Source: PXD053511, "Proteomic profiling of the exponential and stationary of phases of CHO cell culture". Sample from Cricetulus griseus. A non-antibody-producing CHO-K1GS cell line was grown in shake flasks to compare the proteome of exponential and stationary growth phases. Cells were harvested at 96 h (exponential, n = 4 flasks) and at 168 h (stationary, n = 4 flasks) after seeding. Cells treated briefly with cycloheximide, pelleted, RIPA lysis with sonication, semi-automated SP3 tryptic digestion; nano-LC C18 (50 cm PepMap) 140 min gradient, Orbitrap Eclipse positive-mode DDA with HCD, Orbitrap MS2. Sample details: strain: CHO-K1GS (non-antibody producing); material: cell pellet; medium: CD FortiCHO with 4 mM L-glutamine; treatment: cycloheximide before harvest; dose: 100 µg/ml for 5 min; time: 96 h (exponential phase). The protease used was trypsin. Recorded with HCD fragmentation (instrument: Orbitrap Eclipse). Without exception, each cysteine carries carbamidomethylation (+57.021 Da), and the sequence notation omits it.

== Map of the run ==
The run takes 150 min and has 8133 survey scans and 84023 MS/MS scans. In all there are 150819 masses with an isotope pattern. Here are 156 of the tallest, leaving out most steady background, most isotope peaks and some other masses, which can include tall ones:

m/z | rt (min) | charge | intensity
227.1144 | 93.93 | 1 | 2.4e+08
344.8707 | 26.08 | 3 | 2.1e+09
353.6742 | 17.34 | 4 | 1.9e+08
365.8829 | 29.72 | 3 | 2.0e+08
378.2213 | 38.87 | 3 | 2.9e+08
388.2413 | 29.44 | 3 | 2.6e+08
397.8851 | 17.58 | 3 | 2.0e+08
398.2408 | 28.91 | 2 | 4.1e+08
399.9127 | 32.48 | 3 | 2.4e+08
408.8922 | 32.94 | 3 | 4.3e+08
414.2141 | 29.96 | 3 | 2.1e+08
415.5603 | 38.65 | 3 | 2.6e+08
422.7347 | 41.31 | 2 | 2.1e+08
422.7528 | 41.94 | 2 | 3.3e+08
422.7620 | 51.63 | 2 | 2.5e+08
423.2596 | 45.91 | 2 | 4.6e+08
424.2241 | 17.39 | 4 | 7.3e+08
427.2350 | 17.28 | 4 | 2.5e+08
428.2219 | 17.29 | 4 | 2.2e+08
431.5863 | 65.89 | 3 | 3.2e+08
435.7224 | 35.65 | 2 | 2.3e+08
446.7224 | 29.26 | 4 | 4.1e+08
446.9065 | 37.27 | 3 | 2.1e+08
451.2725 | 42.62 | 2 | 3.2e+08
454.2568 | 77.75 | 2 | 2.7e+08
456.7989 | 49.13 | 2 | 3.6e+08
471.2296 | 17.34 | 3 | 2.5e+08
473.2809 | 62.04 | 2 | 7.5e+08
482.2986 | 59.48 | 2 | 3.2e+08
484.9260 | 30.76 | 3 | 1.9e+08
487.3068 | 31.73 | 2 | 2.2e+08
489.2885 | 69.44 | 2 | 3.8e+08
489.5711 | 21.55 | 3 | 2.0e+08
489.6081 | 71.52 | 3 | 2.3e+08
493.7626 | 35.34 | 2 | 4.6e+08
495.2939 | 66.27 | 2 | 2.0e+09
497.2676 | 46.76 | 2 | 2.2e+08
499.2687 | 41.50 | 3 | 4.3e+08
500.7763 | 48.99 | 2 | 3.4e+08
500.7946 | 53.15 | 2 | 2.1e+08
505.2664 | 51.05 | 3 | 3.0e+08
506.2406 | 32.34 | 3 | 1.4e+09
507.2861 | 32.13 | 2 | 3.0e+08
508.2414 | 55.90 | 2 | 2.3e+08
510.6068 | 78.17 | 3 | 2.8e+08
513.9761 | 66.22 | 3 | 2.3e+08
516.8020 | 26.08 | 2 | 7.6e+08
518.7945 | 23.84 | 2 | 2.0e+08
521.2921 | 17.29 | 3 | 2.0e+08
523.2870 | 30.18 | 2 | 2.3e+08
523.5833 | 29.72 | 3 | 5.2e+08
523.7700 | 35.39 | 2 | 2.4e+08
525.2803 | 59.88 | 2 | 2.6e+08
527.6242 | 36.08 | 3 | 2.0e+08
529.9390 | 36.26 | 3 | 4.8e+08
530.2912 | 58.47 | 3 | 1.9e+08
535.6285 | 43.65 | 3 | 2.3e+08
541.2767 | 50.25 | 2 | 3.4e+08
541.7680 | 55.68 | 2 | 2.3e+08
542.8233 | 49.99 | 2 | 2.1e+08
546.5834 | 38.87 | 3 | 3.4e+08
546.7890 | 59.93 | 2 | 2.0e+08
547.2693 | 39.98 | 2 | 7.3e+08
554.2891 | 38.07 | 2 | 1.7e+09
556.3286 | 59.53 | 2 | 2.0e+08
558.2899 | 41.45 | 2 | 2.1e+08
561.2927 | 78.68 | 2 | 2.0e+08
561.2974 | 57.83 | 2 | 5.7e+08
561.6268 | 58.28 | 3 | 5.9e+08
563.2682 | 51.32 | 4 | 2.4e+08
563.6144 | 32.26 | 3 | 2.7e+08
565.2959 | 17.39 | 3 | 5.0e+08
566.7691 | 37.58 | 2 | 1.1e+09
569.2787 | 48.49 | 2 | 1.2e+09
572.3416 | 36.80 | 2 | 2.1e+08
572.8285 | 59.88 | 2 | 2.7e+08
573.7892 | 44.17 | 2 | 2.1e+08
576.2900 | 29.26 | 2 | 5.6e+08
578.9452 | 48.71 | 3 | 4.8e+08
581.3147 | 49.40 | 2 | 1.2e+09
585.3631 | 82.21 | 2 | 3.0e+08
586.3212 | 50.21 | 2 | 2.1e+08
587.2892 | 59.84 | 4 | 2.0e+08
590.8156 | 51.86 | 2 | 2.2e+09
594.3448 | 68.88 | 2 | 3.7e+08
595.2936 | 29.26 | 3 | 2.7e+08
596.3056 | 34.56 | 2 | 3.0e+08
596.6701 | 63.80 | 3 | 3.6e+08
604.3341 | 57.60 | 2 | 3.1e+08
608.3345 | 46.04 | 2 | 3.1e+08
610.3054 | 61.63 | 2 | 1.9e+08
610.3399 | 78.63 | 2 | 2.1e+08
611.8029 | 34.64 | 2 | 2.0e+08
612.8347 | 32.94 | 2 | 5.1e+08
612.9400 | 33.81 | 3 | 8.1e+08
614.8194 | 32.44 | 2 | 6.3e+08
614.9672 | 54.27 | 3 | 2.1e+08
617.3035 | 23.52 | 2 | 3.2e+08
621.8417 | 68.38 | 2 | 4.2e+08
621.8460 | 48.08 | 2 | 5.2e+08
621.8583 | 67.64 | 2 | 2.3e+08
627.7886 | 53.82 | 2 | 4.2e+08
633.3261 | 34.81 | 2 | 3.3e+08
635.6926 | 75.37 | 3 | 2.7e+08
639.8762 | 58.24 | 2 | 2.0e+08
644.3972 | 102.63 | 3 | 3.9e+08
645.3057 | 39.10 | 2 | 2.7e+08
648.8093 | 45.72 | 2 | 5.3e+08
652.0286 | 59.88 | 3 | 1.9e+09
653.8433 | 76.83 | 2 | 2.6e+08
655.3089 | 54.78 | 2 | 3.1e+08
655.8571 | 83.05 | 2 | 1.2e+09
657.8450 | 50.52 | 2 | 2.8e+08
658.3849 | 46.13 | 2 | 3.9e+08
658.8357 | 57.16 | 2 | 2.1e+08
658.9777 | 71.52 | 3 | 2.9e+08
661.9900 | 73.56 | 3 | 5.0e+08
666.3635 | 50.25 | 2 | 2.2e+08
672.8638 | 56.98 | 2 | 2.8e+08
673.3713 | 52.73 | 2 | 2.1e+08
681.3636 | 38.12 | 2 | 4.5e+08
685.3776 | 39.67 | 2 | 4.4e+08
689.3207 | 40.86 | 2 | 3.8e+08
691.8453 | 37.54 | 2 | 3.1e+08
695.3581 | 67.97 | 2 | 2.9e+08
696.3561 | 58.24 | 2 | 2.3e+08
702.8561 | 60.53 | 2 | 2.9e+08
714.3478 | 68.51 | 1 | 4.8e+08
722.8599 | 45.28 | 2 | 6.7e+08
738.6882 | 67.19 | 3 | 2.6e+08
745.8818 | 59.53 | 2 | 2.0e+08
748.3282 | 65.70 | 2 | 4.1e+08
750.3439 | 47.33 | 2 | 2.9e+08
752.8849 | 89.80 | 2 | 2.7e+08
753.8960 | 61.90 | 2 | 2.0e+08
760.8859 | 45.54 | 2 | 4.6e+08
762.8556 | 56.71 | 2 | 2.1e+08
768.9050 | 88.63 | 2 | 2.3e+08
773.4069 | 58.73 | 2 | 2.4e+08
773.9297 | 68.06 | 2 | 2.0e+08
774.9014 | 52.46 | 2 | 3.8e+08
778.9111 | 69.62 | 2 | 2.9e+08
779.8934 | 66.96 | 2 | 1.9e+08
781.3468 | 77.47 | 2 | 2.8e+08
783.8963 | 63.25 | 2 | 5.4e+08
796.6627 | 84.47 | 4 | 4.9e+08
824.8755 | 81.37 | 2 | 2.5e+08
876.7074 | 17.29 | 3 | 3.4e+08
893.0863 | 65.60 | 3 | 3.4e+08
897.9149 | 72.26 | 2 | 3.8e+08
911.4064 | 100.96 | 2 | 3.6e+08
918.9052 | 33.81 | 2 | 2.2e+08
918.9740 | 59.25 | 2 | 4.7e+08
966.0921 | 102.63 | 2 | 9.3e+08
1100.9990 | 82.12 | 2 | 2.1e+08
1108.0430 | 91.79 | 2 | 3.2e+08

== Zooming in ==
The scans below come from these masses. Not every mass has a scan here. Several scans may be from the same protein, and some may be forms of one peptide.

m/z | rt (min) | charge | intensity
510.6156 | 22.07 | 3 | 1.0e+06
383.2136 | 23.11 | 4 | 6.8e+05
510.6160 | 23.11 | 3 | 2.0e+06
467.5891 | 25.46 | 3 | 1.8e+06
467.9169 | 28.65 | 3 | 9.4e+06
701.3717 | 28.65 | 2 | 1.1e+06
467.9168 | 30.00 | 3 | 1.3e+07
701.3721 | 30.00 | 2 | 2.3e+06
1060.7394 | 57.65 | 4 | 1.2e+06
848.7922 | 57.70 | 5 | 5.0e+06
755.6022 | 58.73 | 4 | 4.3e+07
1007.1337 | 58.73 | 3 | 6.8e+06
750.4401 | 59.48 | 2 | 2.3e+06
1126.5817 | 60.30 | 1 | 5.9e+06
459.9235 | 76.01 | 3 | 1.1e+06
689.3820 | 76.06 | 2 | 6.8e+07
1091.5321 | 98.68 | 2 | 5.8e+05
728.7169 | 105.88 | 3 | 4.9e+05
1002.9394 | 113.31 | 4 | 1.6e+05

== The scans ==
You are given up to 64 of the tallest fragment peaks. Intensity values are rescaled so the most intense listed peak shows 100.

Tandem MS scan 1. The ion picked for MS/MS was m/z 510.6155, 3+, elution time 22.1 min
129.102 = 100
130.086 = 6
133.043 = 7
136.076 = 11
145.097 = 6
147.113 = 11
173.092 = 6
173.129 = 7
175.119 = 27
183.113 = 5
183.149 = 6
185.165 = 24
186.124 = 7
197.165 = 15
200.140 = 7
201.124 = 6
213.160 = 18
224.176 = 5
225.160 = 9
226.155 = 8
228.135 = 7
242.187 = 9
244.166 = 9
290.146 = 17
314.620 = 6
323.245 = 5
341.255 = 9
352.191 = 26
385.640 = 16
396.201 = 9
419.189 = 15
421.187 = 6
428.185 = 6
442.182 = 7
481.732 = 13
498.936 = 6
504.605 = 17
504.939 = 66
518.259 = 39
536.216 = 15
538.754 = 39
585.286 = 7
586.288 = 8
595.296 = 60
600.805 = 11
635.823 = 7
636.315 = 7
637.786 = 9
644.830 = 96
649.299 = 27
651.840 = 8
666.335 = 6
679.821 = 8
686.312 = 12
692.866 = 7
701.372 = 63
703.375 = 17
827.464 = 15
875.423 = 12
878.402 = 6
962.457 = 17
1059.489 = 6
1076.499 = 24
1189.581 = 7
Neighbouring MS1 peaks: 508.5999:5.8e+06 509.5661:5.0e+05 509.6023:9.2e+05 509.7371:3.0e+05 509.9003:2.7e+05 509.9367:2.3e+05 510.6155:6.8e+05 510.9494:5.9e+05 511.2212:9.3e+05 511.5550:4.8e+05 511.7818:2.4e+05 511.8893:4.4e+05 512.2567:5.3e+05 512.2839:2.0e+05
Peak annotations:
175.119  y1
185.165  int LV-CO
186.124  int GK
200.140  int IN-CO
213.160  int LV
224.176  b2-H2O
225.160  b2-NH3
228.135  int IN
242.187  b2
290.146  y2
323.245  b3-H2O
341.255  b3
352.191  y6^2
419.189  y3
481.732  y9^2
504.939  parent-NH3^3
518.259  y4
538.754  y10^2
586.288  y11-H2O^2
595.296  y11^2
635.823  y12-H2O^2
636.315  y12-NH3^2
644.830  y12^2
701.372  y13^2
703.375  y6
827.464  b8
875.423  y8
962.457  y9
1076.499  y10
1189.581  y11
Call: KLVINSGN[+0.9840]GKVEDR (0.98)
Source protein: CD44 antigen (CD44, P20944)

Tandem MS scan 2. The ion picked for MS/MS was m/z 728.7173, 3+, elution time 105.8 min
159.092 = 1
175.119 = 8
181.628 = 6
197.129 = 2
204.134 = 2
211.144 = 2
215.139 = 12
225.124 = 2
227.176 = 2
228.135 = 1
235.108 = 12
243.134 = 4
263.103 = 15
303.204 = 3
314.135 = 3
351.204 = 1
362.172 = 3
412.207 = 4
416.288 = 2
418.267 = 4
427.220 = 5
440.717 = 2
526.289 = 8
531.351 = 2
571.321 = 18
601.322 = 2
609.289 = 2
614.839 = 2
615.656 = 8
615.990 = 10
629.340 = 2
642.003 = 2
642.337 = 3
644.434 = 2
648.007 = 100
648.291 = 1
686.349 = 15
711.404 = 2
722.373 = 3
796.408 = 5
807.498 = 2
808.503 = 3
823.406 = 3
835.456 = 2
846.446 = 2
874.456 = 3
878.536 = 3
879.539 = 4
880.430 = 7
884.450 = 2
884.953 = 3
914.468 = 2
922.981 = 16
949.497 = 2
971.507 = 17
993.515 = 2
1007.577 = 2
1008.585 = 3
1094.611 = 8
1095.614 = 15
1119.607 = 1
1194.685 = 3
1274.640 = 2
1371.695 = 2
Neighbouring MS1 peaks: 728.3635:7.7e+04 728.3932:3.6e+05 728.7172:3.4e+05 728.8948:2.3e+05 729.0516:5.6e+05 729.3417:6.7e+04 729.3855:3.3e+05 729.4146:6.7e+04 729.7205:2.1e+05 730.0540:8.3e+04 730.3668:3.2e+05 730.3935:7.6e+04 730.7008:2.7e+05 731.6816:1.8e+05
Peak annotations:
175.119  y1
215.139  a2
225.124  b2-H2O
243.134  b2
351.204  int PPGV
412.207  y7^2
440.717  y8^2
571.321  y5
609.289  int PPGVEE
615.656  y17^3
615.990  y17^3 M+1
648.007  y18^3
686.349  y6
722.373  b7
796.408  y14^2
823.406  y7
874.456  y16^2
880.430  y8
914.468  y17-NH3^2
922.981  y17^2
971.507  y18^2
993.515  y9
Call: ELPPGVEELLNLGHDPLADR (0.99)
Source protein: Major vault protein (H671_3g9035, A0A061IB55)
Another precursor seems to contribute: DFVSEAYLITLGK (2+), giving y2 204.134, b2 263.103, b3 362.172, y4 418.267, y5 531.351, y6 644.434, y7 807.498, y8 878.536, y9 1007.577, y10 1094.611

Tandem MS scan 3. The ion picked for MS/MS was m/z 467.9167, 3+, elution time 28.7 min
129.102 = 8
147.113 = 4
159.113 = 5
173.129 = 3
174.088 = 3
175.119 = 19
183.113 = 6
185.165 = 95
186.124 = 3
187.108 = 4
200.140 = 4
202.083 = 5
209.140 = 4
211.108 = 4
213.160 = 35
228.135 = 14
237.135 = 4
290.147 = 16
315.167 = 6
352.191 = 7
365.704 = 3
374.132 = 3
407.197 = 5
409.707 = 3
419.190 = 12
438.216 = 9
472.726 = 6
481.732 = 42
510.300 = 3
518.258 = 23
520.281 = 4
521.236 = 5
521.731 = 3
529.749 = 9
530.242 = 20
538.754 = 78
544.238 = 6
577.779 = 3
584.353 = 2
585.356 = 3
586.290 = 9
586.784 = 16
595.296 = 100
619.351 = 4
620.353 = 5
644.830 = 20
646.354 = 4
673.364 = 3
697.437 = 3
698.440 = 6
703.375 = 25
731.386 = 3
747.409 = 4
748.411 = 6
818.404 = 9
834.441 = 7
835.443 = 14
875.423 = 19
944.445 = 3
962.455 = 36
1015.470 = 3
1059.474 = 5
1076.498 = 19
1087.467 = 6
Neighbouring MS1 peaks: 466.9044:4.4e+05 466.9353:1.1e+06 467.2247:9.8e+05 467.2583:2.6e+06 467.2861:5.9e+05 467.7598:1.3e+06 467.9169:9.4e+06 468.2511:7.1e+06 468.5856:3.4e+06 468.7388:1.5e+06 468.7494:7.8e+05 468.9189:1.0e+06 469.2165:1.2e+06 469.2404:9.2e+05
Against scan 1, the neutral mass is about 128.10 Da lighter. Shared peaks include that scan's y6^2, y8, y9, y9^2, y10, y10^2, y11^2 and y12^2. Shifted by that mass: that scan's b3 to 213.160 (b2 here).
Peak annotations:
174.088  int NS-CO
175.119  y1
185.165  a2
186.124  int GK
200.140  int IN-CO
202.083  int NS
213.160  b2
228.135  int IN
290.147  y2
315.167  y5-NH3^2
352.191  y6^2
374.132  int NSGN[+0.9840]
409.707  y7^2
419.190  y3
438.216  y8^2
472.726  y9-H2O^2
481.732  y9^2
518.258  y4
529.749  y10-H2O^2
530.242  y10-NH3^2
538.754  y10^2
586.290  y11-H2O^2
586.784  y11-NH3^2
595.296  y11^2
644.830  y12^2
646.354  y5
703.375  y6
818.404  y7
875.423  y8
944.445  y9-H2O
962.455  y9
1059.474  y10-NH3
1076.498  y10
Call: LVINSGN[+0.9840]GKVEDR (0.99)
Source protein: CD44 antigen (CD44, P20944)

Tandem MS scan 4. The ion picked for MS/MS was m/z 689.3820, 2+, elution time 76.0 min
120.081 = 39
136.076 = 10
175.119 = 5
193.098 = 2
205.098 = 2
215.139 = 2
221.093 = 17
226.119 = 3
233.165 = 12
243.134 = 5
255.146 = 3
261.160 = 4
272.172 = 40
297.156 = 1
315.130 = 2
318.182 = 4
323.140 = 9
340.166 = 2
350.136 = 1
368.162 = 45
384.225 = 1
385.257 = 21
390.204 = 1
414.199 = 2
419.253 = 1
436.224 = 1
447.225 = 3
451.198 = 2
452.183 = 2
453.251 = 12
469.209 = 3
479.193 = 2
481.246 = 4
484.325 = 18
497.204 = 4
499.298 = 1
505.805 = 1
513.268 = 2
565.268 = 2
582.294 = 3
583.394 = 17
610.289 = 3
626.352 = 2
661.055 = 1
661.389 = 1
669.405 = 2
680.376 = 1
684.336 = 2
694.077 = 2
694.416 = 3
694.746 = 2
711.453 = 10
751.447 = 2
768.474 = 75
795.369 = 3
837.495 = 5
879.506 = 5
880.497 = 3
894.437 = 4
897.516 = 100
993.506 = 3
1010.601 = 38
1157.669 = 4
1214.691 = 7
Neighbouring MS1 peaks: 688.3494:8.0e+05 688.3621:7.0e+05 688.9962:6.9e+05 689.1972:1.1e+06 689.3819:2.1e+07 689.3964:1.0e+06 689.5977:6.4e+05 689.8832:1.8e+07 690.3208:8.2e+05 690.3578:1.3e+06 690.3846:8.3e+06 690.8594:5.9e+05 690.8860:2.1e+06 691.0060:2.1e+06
Peak annotations:
120.081  immonium F
136.076  immonium Y
175.119  y1
193.098  a2
205.098  int GF
215.139  int IE-CO
221.093  b2
233.165  int FI-CO
243.134  int IE
255.146  y2-NH3
261.160  int FI
272.172  y2
315.130  int EGQ
318.182  int GFI
340.166  a3
368.162  b3
384.225  int GQVV
385.257  y3
390.204  int FIE
414.199  int EGQV
447.225  int GFIE
453.251  a4
481.246  b4
484.325  y4
505.805  y9^2
582.294  a5
583.394  y5
610.289  b5
680.376  parent-H2O^2
711.453  y6
751.447  y7-NH3
768.474  y7
795.369  b7
879.506  y8-H2O
880.497  y8-NH3
894.437  b8
897.516  y8
993.506  b9
1010.601  y9
1157.669  y10
1214.691  y11
Call: YGFIEGQVVIPR (0.99)
Source protein: a variant or close relative of CD44 antigen (CD44, P20944)

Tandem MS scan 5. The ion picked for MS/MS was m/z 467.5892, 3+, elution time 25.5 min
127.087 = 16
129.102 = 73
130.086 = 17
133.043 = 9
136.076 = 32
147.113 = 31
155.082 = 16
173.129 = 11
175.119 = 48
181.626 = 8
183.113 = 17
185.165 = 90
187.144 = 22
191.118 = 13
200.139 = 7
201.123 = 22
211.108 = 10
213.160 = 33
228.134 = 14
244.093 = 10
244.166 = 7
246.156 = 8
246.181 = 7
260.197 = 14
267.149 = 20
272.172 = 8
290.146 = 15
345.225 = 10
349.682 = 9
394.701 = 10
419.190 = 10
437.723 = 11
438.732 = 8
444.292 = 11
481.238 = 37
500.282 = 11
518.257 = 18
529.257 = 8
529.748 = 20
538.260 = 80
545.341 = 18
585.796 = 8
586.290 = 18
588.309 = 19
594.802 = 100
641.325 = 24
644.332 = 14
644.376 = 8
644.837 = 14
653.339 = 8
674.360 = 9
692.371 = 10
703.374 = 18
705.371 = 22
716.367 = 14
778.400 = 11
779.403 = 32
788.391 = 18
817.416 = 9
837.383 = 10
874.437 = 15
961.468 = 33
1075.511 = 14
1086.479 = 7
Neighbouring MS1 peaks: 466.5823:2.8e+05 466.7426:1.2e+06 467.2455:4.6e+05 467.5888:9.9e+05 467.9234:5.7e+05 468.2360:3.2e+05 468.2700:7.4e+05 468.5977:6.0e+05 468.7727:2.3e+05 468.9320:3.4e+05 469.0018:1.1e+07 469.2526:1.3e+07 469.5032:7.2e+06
Compared with scan 3, the neutral mass is about 0.98 Da lighter. Recurring here: that scan's b2, y1, y2, y3, y4 and y6. Moved by the same mass, divided by the ion's charge: scan 3's y7 to 817.416, y8 to 874.437, y8^2 to 437.723, y9 to 961.468, y9^2 to 481.238.
Peak annotations:
175.119  y1
185.165  a2
200.139  int IN-CO
213.160  b2
228.134  int IN
290.146  y2
419.190  y3
437.723  y8^2
481.238  y9^2
518.257  y4
529.257  y10-H2O^2
529.748  y10-NH3^2
538.260  y10^2
585.796  y11-H2O^2
586.290  y11-NH3^2
594.802  y11^2
644.332  y12^2
644.837  y12^2 M+1
703.374  y6
817.416  y7
874.437  y8
961.468  y9
1075.511  y10
Call: LVINSGNGKVEDR (0.99)
Source protein: CD44 antigen (CD44, P20944)

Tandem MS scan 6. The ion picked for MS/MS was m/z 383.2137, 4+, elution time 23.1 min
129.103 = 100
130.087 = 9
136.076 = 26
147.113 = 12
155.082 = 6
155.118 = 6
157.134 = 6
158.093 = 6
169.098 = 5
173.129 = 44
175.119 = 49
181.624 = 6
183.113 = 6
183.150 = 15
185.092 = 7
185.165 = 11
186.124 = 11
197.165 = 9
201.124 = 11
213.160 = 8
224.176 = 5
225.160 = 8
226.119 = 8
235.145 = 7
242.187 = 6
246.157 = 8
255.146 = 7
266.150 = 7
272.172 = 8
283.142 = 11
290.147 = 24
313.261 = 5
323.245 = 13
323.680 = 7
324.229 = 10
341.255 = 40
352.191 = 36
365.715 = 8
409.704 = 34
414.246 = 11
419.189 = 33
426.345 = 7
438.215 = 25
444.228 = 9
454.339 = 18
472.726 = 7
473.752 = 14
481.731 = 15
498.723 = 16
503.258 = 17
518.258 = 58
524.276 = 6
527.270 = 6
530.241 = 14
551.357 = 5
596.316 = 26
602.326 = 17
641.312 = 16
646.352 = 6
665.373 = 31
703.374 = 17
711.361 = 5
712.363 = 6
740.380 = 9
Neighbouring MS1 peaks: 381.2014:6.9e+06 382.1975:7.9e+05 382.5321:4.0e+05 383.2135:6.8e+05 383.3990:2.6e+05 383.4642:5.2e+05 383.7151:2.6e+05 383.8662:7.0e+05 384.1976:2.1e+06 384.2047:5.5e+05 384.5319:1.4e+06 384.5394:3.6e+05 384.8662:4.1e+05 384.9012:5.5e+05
Same neutral mass as scan 1, at another charge. Recurring here: that scan's b3, y1, y2, y3, y4, y6, y6^2 and y9^2.
Peak annotations:
158.093  y1-NH3
175.119  y1
185.165  int LV-CO
186.124  int GK
213.160  int LV
224.176  b2-H2O
225.160  b2-NH3
242.187  b2
290.147  y2
313.261  a3
323.245  b3-H2O
323.680  y5^2
324.229  b3-NH3
341.255  b3
352.191  y6^2
409.704  y7^2
419.189  y3
426.345  a4
438.215  y8^2
454.339  b4
472.726  y9-H2O^2
481.731  y9^2
518.258  y4
530.241  y10-NH3^2
551.357  b5-NH3
646.352  y5
703.374  y6
Call: KLVINSGN[+0.9840]GKVEDR (0.99)
Source protein: CD44 antigen (CD44, P20944)

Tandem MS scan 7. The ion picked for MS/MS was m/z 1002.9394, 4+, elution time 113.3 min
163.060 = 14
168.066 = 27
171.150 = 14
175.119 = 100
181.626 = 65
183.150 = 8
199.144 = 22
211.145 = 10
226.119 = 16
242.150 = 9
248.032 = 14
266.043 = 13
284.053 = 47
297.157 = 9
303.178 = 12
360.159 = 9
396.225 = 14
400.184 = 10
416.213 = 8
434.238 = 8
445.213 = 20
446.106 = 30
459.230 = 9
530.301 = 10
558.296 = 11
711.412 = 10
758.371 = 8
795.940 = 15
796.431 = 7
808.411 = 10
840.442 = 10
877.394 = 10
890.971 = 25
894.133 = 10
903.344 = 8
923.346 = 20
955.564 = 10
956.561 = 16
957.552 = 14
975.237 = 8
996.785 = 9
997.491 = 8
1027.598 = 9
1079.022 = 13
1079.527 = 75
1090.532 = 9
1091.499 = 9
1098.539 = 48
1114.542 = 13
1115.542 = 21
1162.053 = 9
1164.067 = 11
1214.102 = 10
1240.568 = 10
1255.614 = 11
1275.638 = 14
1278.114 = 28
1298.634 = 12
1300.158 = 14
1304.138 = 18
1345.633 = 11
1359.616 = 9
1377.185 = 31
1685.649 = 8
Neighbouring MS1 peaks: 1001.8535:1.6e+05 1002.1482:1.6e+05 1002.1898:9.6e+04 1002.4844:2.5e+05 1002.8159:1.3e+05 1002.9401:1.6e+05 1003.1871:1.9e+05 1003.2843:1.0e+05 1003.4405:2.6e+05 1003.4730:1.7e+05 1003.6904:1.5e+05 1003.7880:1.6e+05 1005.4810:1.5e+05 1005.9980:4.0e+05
Peak annotations: nothing assigned
Call: unidentified

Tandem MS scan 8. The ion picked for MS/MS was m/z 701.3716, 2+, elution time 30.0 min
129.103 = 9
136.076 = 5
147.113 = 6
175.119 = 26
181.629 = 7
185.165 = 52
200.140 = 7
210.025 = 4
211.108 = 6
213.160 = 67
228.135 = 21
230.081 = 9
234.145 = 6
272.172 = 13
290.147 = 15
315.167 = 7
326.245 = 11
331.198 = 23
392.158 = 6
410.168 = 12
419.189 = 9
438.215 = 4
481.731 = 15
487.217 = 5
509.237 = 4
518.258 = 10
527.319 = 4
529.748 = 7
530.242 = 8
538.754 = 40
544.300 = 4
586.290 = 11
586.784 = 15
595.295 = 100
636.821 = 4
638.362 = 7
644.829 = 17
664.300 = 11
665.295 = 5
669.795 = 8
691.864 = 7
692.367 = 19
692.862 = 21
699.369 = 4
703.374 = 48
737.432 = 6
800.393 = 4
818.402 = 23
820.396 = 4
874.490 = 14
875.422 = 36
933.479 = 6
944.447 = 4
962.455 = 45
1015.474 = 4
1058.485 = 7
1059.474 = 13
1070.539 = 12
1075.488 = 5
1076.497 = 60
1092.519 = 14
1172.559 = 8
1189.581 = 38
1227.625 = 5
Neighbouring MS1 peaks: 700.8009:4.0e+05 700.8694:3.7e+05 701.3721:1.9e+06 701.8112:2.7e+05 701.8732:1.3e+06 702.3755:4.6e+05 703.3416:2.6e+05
The same neutral mass as scan 3, at another charge. Shared peaks include that scan's y8, y8^2, y9, y9^2, y10, y10^2, y11^2 and y12^2.
Peak annotations:
175.119  y1
185.165  a2
200.140  int IN-CO
213.160  b2
228.135  int IN
290.147  y2
315.167  int INS
326.245  b3
419.189  y3
438.215  y8^2
481.731  y9^2
518.258  y4
527.319  b5
529.748  y10-H2O^2
530.242  y10-NH3^2
538.754  y10^2
586.290  y11-H2O^2
586.784  y11-NH3^2
595.295  y11^2
644.829  y12^2
692.367  parent-H2O^2
692.862  parent-NH3^2
699.369  b7
703.374  y6
800.393  y7-H2O
818.402  y7
875.422  y8
944.447  y9-H2O
962.455  y9
1058.485  y10-H2O
1059.474  y10-NH3
1076.497  y10
1172.559  y11-NH3
1189.581  y11
1227.625  b12
Call: LVINSGN[+0.9840]GKVEDR (0.99)
Source protein: CD44 antigen (CD44, P20944)

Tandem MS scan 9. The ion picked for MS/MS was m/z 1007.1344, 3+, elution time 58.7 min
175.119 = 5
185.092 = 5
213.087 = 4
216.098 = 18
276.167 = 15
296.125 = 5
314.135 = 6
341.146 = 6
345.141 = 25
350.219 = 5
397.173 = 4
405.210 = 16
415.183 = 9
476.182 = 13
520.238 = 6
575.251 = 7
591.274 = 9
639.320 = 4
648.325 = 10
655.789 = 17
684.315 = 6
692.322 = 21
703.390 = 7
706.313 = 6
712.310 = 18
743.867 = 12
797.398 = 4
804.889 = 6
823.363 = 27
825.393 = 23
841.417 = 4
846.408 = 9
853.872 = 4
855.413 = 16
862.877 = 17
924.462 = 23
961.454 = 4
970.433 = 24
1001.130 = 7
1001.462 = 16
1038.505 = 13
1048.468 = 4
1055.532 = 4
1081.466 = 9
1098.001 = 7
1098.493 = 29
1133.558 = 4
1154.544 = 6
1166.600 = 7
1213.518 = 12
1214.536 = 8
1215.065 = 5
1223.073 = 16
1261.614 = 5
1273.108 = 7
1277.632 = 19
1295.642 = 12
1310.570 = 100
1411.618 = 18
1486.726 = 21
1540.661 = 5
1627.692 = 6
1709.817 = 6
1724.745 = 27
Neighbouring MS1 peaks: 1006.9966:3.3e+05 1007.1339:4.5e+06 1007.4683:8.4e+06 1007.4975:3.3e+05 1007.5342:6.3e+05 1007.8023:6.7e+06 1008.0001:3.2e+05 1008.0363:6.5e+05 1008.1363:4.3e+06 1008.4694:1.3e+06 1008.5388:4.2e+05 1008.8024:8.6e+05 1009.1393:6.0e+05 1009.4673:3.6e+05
Peak annotations:
175.119  y1
185.092  int PS
213.087  int PD
216.098  b2
276.167  y2
296.125  int EPS-H2O
314.135  int EPS
341.146  int PDQ
345.141  b3
350.219  int VHL
405.210  y3
415.183  int PSET
476.182  b4
520.238  y4
575.251  b5
591.274  y5
639.320  b11-H2O^2
648.325  b11^2
655.789  y11^2
684.315  a6
692.322  y6
706.313  y12^2
712.310  b6
797.398  a7
804.889  b14^2
823.363  y7
825.393  b7
846.408  b15-H2O^2
853.872  y15-H2O^2
855.413  b15^2
862.877  y15^2
924.462  b8
961.454  b17^2
970.433  y8
1001.130  parent-H2O^3
1001.462  parent-NH3^3
1038.505  b9
1048.468  y18^2
1081.466  y9-NH3
1098.001  y19^2
1098.493  y9
1154.544  y20^2
1166.600  b10
1213.518  y10
1215.065  b21^2
1223.073  y21^2
1277.632  b11-H2O
1295.642  b11
1310.570  y11
1411.618  y12
1540.661  y13
1627.692  y14
1709.817  b15
1724.745  y15
Call: SQEMVHLVNKEPSETPDQFMTADETR (0.99)
Source protein: CD44 antigen (CD44, P20944)

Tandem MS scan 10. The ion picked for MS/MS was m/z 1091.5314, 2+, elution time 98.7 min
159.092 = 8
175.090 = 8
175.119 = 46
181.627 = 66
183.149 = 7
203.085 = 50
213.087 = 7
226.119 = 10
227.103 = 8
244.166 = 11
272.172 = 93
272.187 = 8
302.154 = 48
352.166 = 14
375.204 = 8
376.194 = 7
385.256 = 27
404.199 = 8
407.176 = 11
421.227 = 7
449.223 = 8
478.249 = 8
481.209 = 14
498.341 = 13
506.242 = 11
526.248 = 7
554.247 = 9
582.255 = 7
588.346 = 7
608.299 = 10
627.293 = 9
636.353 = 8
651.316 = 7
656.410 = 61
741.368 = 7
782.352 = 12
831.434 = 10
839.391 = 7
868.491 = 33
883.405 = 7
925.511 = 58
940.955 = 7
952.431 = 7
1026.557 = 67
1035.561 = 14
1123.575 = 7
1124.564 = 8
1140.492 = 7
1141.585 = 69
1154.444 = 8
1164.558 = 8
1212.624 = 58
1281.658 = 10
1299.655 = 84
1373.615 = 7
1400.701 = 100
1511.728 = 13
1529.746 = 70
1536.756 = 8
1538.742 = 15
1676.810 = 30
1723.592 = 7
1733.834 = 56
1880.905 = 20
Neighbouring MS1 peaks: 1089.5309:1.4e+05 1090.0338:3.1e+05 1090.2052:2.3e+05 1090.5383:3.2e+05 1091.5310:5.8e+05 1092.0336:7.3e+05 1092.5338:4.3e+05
Peak annotations:
175.090  a2
175.119  y1
203.085  b2
213.087  int PD
272.172  y2
302.154  b3
352.166  int FGF
375.204  int AVFG
385.256  y3
421.227  a4
449.223  b4
478.249  a5
481.209  int FGFE
498.341  y4
506.242  b5
656.410  y6
782.352  b7
868.491  y8
883.405  b8
925.511  y9
940.955  y18^2
952.431  b9-H2O
1026.557  y10
1123.575  y11-H2O
1124.564  y11-NH3
1141.585  y11
1212.624  y12
1299.655  y13
1400.701  y14
1511.728  y15-H2O
1529.746  y15
1676.810  y16
1733.834  y17
1880.905  y18
Call: MAVFGFETSADTGPDGTLLPR (0.99)
Source protein: Major vault protein (H671_3g9035, A0A061IB55)

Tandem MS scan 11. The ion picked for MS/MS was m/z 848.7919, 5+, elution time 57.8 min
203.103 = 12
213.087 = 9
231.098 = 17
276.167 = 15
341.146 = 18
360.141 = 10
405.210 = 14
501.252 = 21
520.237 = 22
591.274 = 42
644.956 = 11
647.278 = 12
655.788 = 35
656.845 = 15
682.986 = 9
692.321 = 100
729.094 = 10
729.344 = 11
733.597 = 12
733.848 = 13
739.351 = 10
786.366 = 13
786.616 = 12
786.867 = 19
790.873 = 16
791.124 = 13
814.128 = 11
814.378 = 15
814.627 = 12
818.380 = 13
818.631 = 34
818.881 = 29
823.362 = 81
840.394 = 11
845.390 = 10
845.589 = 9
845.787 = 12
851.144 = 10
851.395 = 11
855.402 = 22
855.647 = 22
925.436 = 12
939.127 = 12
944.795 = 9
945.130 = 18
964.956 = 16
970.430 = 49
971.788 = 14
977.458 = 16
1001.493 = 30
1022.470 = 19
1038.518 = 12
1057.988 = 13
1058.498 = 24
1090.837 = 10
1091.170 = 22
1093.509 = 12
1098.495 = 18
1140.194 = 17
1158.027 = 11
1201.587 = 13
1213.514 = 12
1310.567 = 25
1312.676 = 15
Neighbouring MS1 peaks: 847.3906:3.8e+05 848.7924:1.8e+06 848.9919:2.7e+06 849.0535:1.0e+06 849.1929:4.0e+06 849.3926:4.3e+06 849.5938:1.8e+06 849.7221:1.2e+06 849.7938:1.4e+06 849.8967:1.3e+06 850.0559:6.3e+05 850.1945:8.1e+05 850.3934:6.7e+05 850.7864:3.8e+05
Peak annotations:
276.167  y2
341.146  int PDQ
405.210  y3
520.237  y4
591.274  y5
644.956  b17^3
647.278  y11-NH3^2
655.788  y11^2
692.321  y6
823.362  y7
845.390  parent-NH3^5
845.589  parent-NH3^5 M+1
845.787  parent-NH3^5 M+2
970.430  y8
977.458  b26^3
1090.837  b29^3
1091.170  b29^3 M+1
1098.495  y9
1213.514  y10
1310.567  y11
Call: KPS[+79.9663]ELNGEASKSQEMVHLVNKEPSETPDQFMTADETR (0.20); or KPSELNGEASKSQEMVHLVNKEPSET[+79.9663]PDQFMTADETR (0.15); or KPSELNGEASKSQEMVHLVNKEPS[+79.9663]ETPDQFMTADETR (0.15); or KPSELNGEAS[+79.9663]KSQEMVHLVNKEPSETPDQFMTADETR (0.15)
Source protein: CD44 antigen (CD44, P20944), if the peptide is right

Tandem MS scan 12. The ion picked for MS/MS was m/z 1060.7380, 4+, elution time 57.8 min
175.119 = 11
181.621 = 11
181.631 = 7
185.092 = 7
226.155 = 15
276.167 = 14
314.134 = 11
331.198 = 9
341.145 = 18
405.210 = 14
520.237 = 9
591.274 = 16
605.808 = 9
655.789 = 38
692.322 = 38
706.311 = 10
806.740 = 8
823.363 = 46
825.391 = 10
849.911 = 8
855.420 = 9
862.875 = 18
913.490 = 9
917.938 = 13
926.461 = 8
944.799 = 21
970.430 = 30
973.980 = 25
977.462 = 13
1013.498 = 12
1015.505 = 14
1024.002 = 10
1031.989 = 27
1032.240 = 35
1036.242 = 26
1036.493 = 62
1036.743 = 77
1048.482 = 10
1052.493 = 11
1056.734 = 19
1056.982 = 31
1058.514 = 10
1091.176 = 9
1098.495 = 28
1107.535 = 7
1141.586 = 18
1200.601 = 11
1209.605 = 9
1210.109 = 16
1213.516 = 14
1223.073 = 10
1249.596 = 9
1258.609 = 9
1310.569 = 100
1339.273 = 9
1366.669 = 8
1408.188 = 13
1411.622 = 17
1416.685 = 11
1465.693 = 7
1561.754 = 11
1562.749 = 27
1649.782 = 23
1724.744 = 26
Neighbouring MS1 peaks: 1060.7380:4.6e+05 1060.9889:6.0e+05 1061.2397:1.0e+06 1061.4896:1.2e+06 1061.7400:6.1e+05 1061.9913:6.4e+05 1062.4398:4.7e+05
Relative to scan 9, this peptide measures about 1220.54 Da heavier. Shared peaks include scan 9's y10, y11, y11^2, y12, y12^2, y15, y15^2 and y21^2. Moved by the same mass, divided by the ion's charge: scan 9's b15^2 to 1465.693 (b26^2 here).
Peak annotations:
175.119  y1
185.092  int PS
226.155  b2
276.167  y2
314.134  int PSE
341.145  int PDQ
405.210  y3
520.237  y4
591.274  y5
605.808  b12-H3PO4^2
655.789  y11^2
692.322  y6
706.311  y12^2
823.363  y7
855.420  b8
862.875  y15^2
917.938  b17-H3PO4^2
926.461  b9
970.430  y8
977.462  b26^3
1013.498  b10
1036.242  parent-H3PO4^4
1036.493  parent-H3PO4^4 M+1
1036.743  parent-H3PO4^4 M+2
1098.495  y9
1141.586  b11
1209.605  b22-H3PO4^2
1210.109  b22-H3PO4^2 M+1
1213.516  y10
1223.073  y21^2
1249.596  b22-H2O^2
1310.569  y11
1411.622  y12
1416.685  b26-H3PO4^2
1465.693  b26^2
1724.744  y15
Call: KPSELNGEASKS[+79.9663]QEMVHLVNKEPSETPDQFMTADETR (0.90)
Source protein: CD44 antigen (CD44, P20944)

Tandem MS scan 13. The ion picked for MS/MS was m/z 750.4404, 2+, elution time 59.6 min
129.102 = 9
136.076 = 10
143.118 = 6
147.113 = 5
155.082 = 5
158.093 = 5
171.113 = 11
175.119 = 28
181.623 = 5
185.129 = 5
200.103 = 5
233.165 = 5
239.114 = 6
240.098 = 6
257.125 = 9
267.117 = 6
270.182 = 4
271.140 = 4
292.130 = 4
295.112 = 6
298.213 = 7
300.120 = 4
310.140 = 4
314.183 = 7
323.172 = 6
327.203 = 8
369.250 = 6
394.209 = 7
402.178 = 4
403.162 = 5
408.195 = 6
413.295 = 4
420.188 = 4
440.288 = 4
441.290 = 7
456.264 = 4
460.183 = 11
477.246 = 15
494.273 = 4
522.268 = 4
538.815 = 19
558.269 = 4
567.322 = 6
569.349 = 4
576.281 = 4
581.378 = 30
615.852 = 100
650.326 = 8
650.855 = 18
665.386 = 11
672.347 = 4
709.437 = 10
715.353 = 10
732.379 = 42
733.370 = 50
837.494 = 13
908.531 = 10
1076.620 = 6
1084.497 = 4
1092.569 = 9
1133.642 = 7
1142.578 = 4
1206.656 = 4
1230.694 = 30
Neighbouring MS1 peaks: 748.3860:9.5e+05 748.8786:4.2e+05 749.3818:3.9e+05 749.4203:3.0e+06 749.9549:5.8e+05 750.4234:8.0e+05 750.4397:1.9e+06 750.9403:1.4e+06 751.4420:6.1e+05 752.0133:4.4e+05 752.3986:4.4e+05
Peak annotations:
143.118  a2
155.082  int PG
158.093  y1-NH3
171.113  b2
175.119  y1
200.103  int AQ
257.125  int QQ
270.182  b3
271.140  int AAQ
323.172  int QPP
394.209  int PGPAA
522.268  int PGPAAQ
538.815  y10^2
567.322  y11^2
581.378  y5
615.852  y12^2
665.386  y13^2
709.437  y6
837.494  y7
908.531  y8
1076.620  y10
1133.642  y11
1230.694  y12
Call: GIVPGPAAQQPPVIR (0.99)
Source protein: Two pore calcium channel protein 1 (Tpcn1, A0A8C2MHC3)

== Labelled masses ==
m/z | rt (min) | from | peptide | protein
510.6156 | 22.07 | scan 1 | KLVINSGN[+0.9840]GKVEDR | CD44
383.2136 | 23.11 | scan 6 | KLVINSGN[+0.9840]GKVEDR | CD44
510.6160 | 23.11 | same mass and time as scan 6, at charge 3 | KLVINSGN[+0.9840]GKVEDR | CD44
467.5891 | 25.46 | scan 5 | LVINSGNGKVEDR | CD44
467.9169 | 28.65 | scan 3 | LVINSGN[+0.9840]GKVEDR | CD44
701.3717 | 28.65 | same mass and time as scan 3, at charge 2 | LVINSGN[+0.9840]GKVEDR | CD44
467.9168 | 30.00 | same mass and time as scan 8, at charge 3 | LVINSGN[+0.9840]GKVEDR | CD44
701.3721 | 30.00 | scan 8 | LVINSGN[+0.9840]GKVEDR | CD44
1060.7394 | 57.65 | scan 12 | KPSELNGEASKS[+79.9663]QEMVHLVNKEPSETPDQFMTADETR | CD44
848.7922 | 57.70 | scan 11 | KPS[+79.9663]ELNGEASKSQEMVHLVNKEPSETPDQFMTADETR (only a guess) | CD44, if the peptide is right
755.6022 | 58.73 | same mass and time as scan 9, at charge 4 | SQEMVHLVNKEPSETPDQFMTADETR | CD44
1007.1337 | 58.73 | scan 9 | SQEMVHLVNKEPSETPDQFMTADETR | CD44
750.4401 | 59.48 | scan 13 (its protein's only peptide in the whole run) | GIVPGPAAQQPPVIR | Tpcn1 (rests on one peptide)
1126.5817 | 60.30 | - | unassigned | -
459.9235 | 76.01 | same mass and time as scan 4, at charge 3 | YGFIEGQVVIPR | a variant or close relative of CD44
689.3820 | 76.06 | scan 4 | YGFIEGQVVIPR | a variant or close relative of CD44
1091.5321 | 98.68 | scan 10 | MAVFGFETSADTGPDGTLLPR | Major vault protein (A0A061IB55)
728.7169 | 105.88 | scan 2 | ELPPGVEELLNLGHDPLADR | Major vault protein (A0A061IB55)
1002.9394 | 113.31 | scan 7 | unassigned | -

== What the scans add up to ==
- Scans 1, 3, 4, 5, 6, 8, 9 and 12: 5 peptides of CD44 antigen (CD44, P20944) or of its close relatives. Scan 11 may belong here too.
- Scans 2 and 10: 2 peptides of Major vault protein (H671_3g9035, A0A061IB55). These scans cover residues 434-453 and 617-637 of its 877 residues.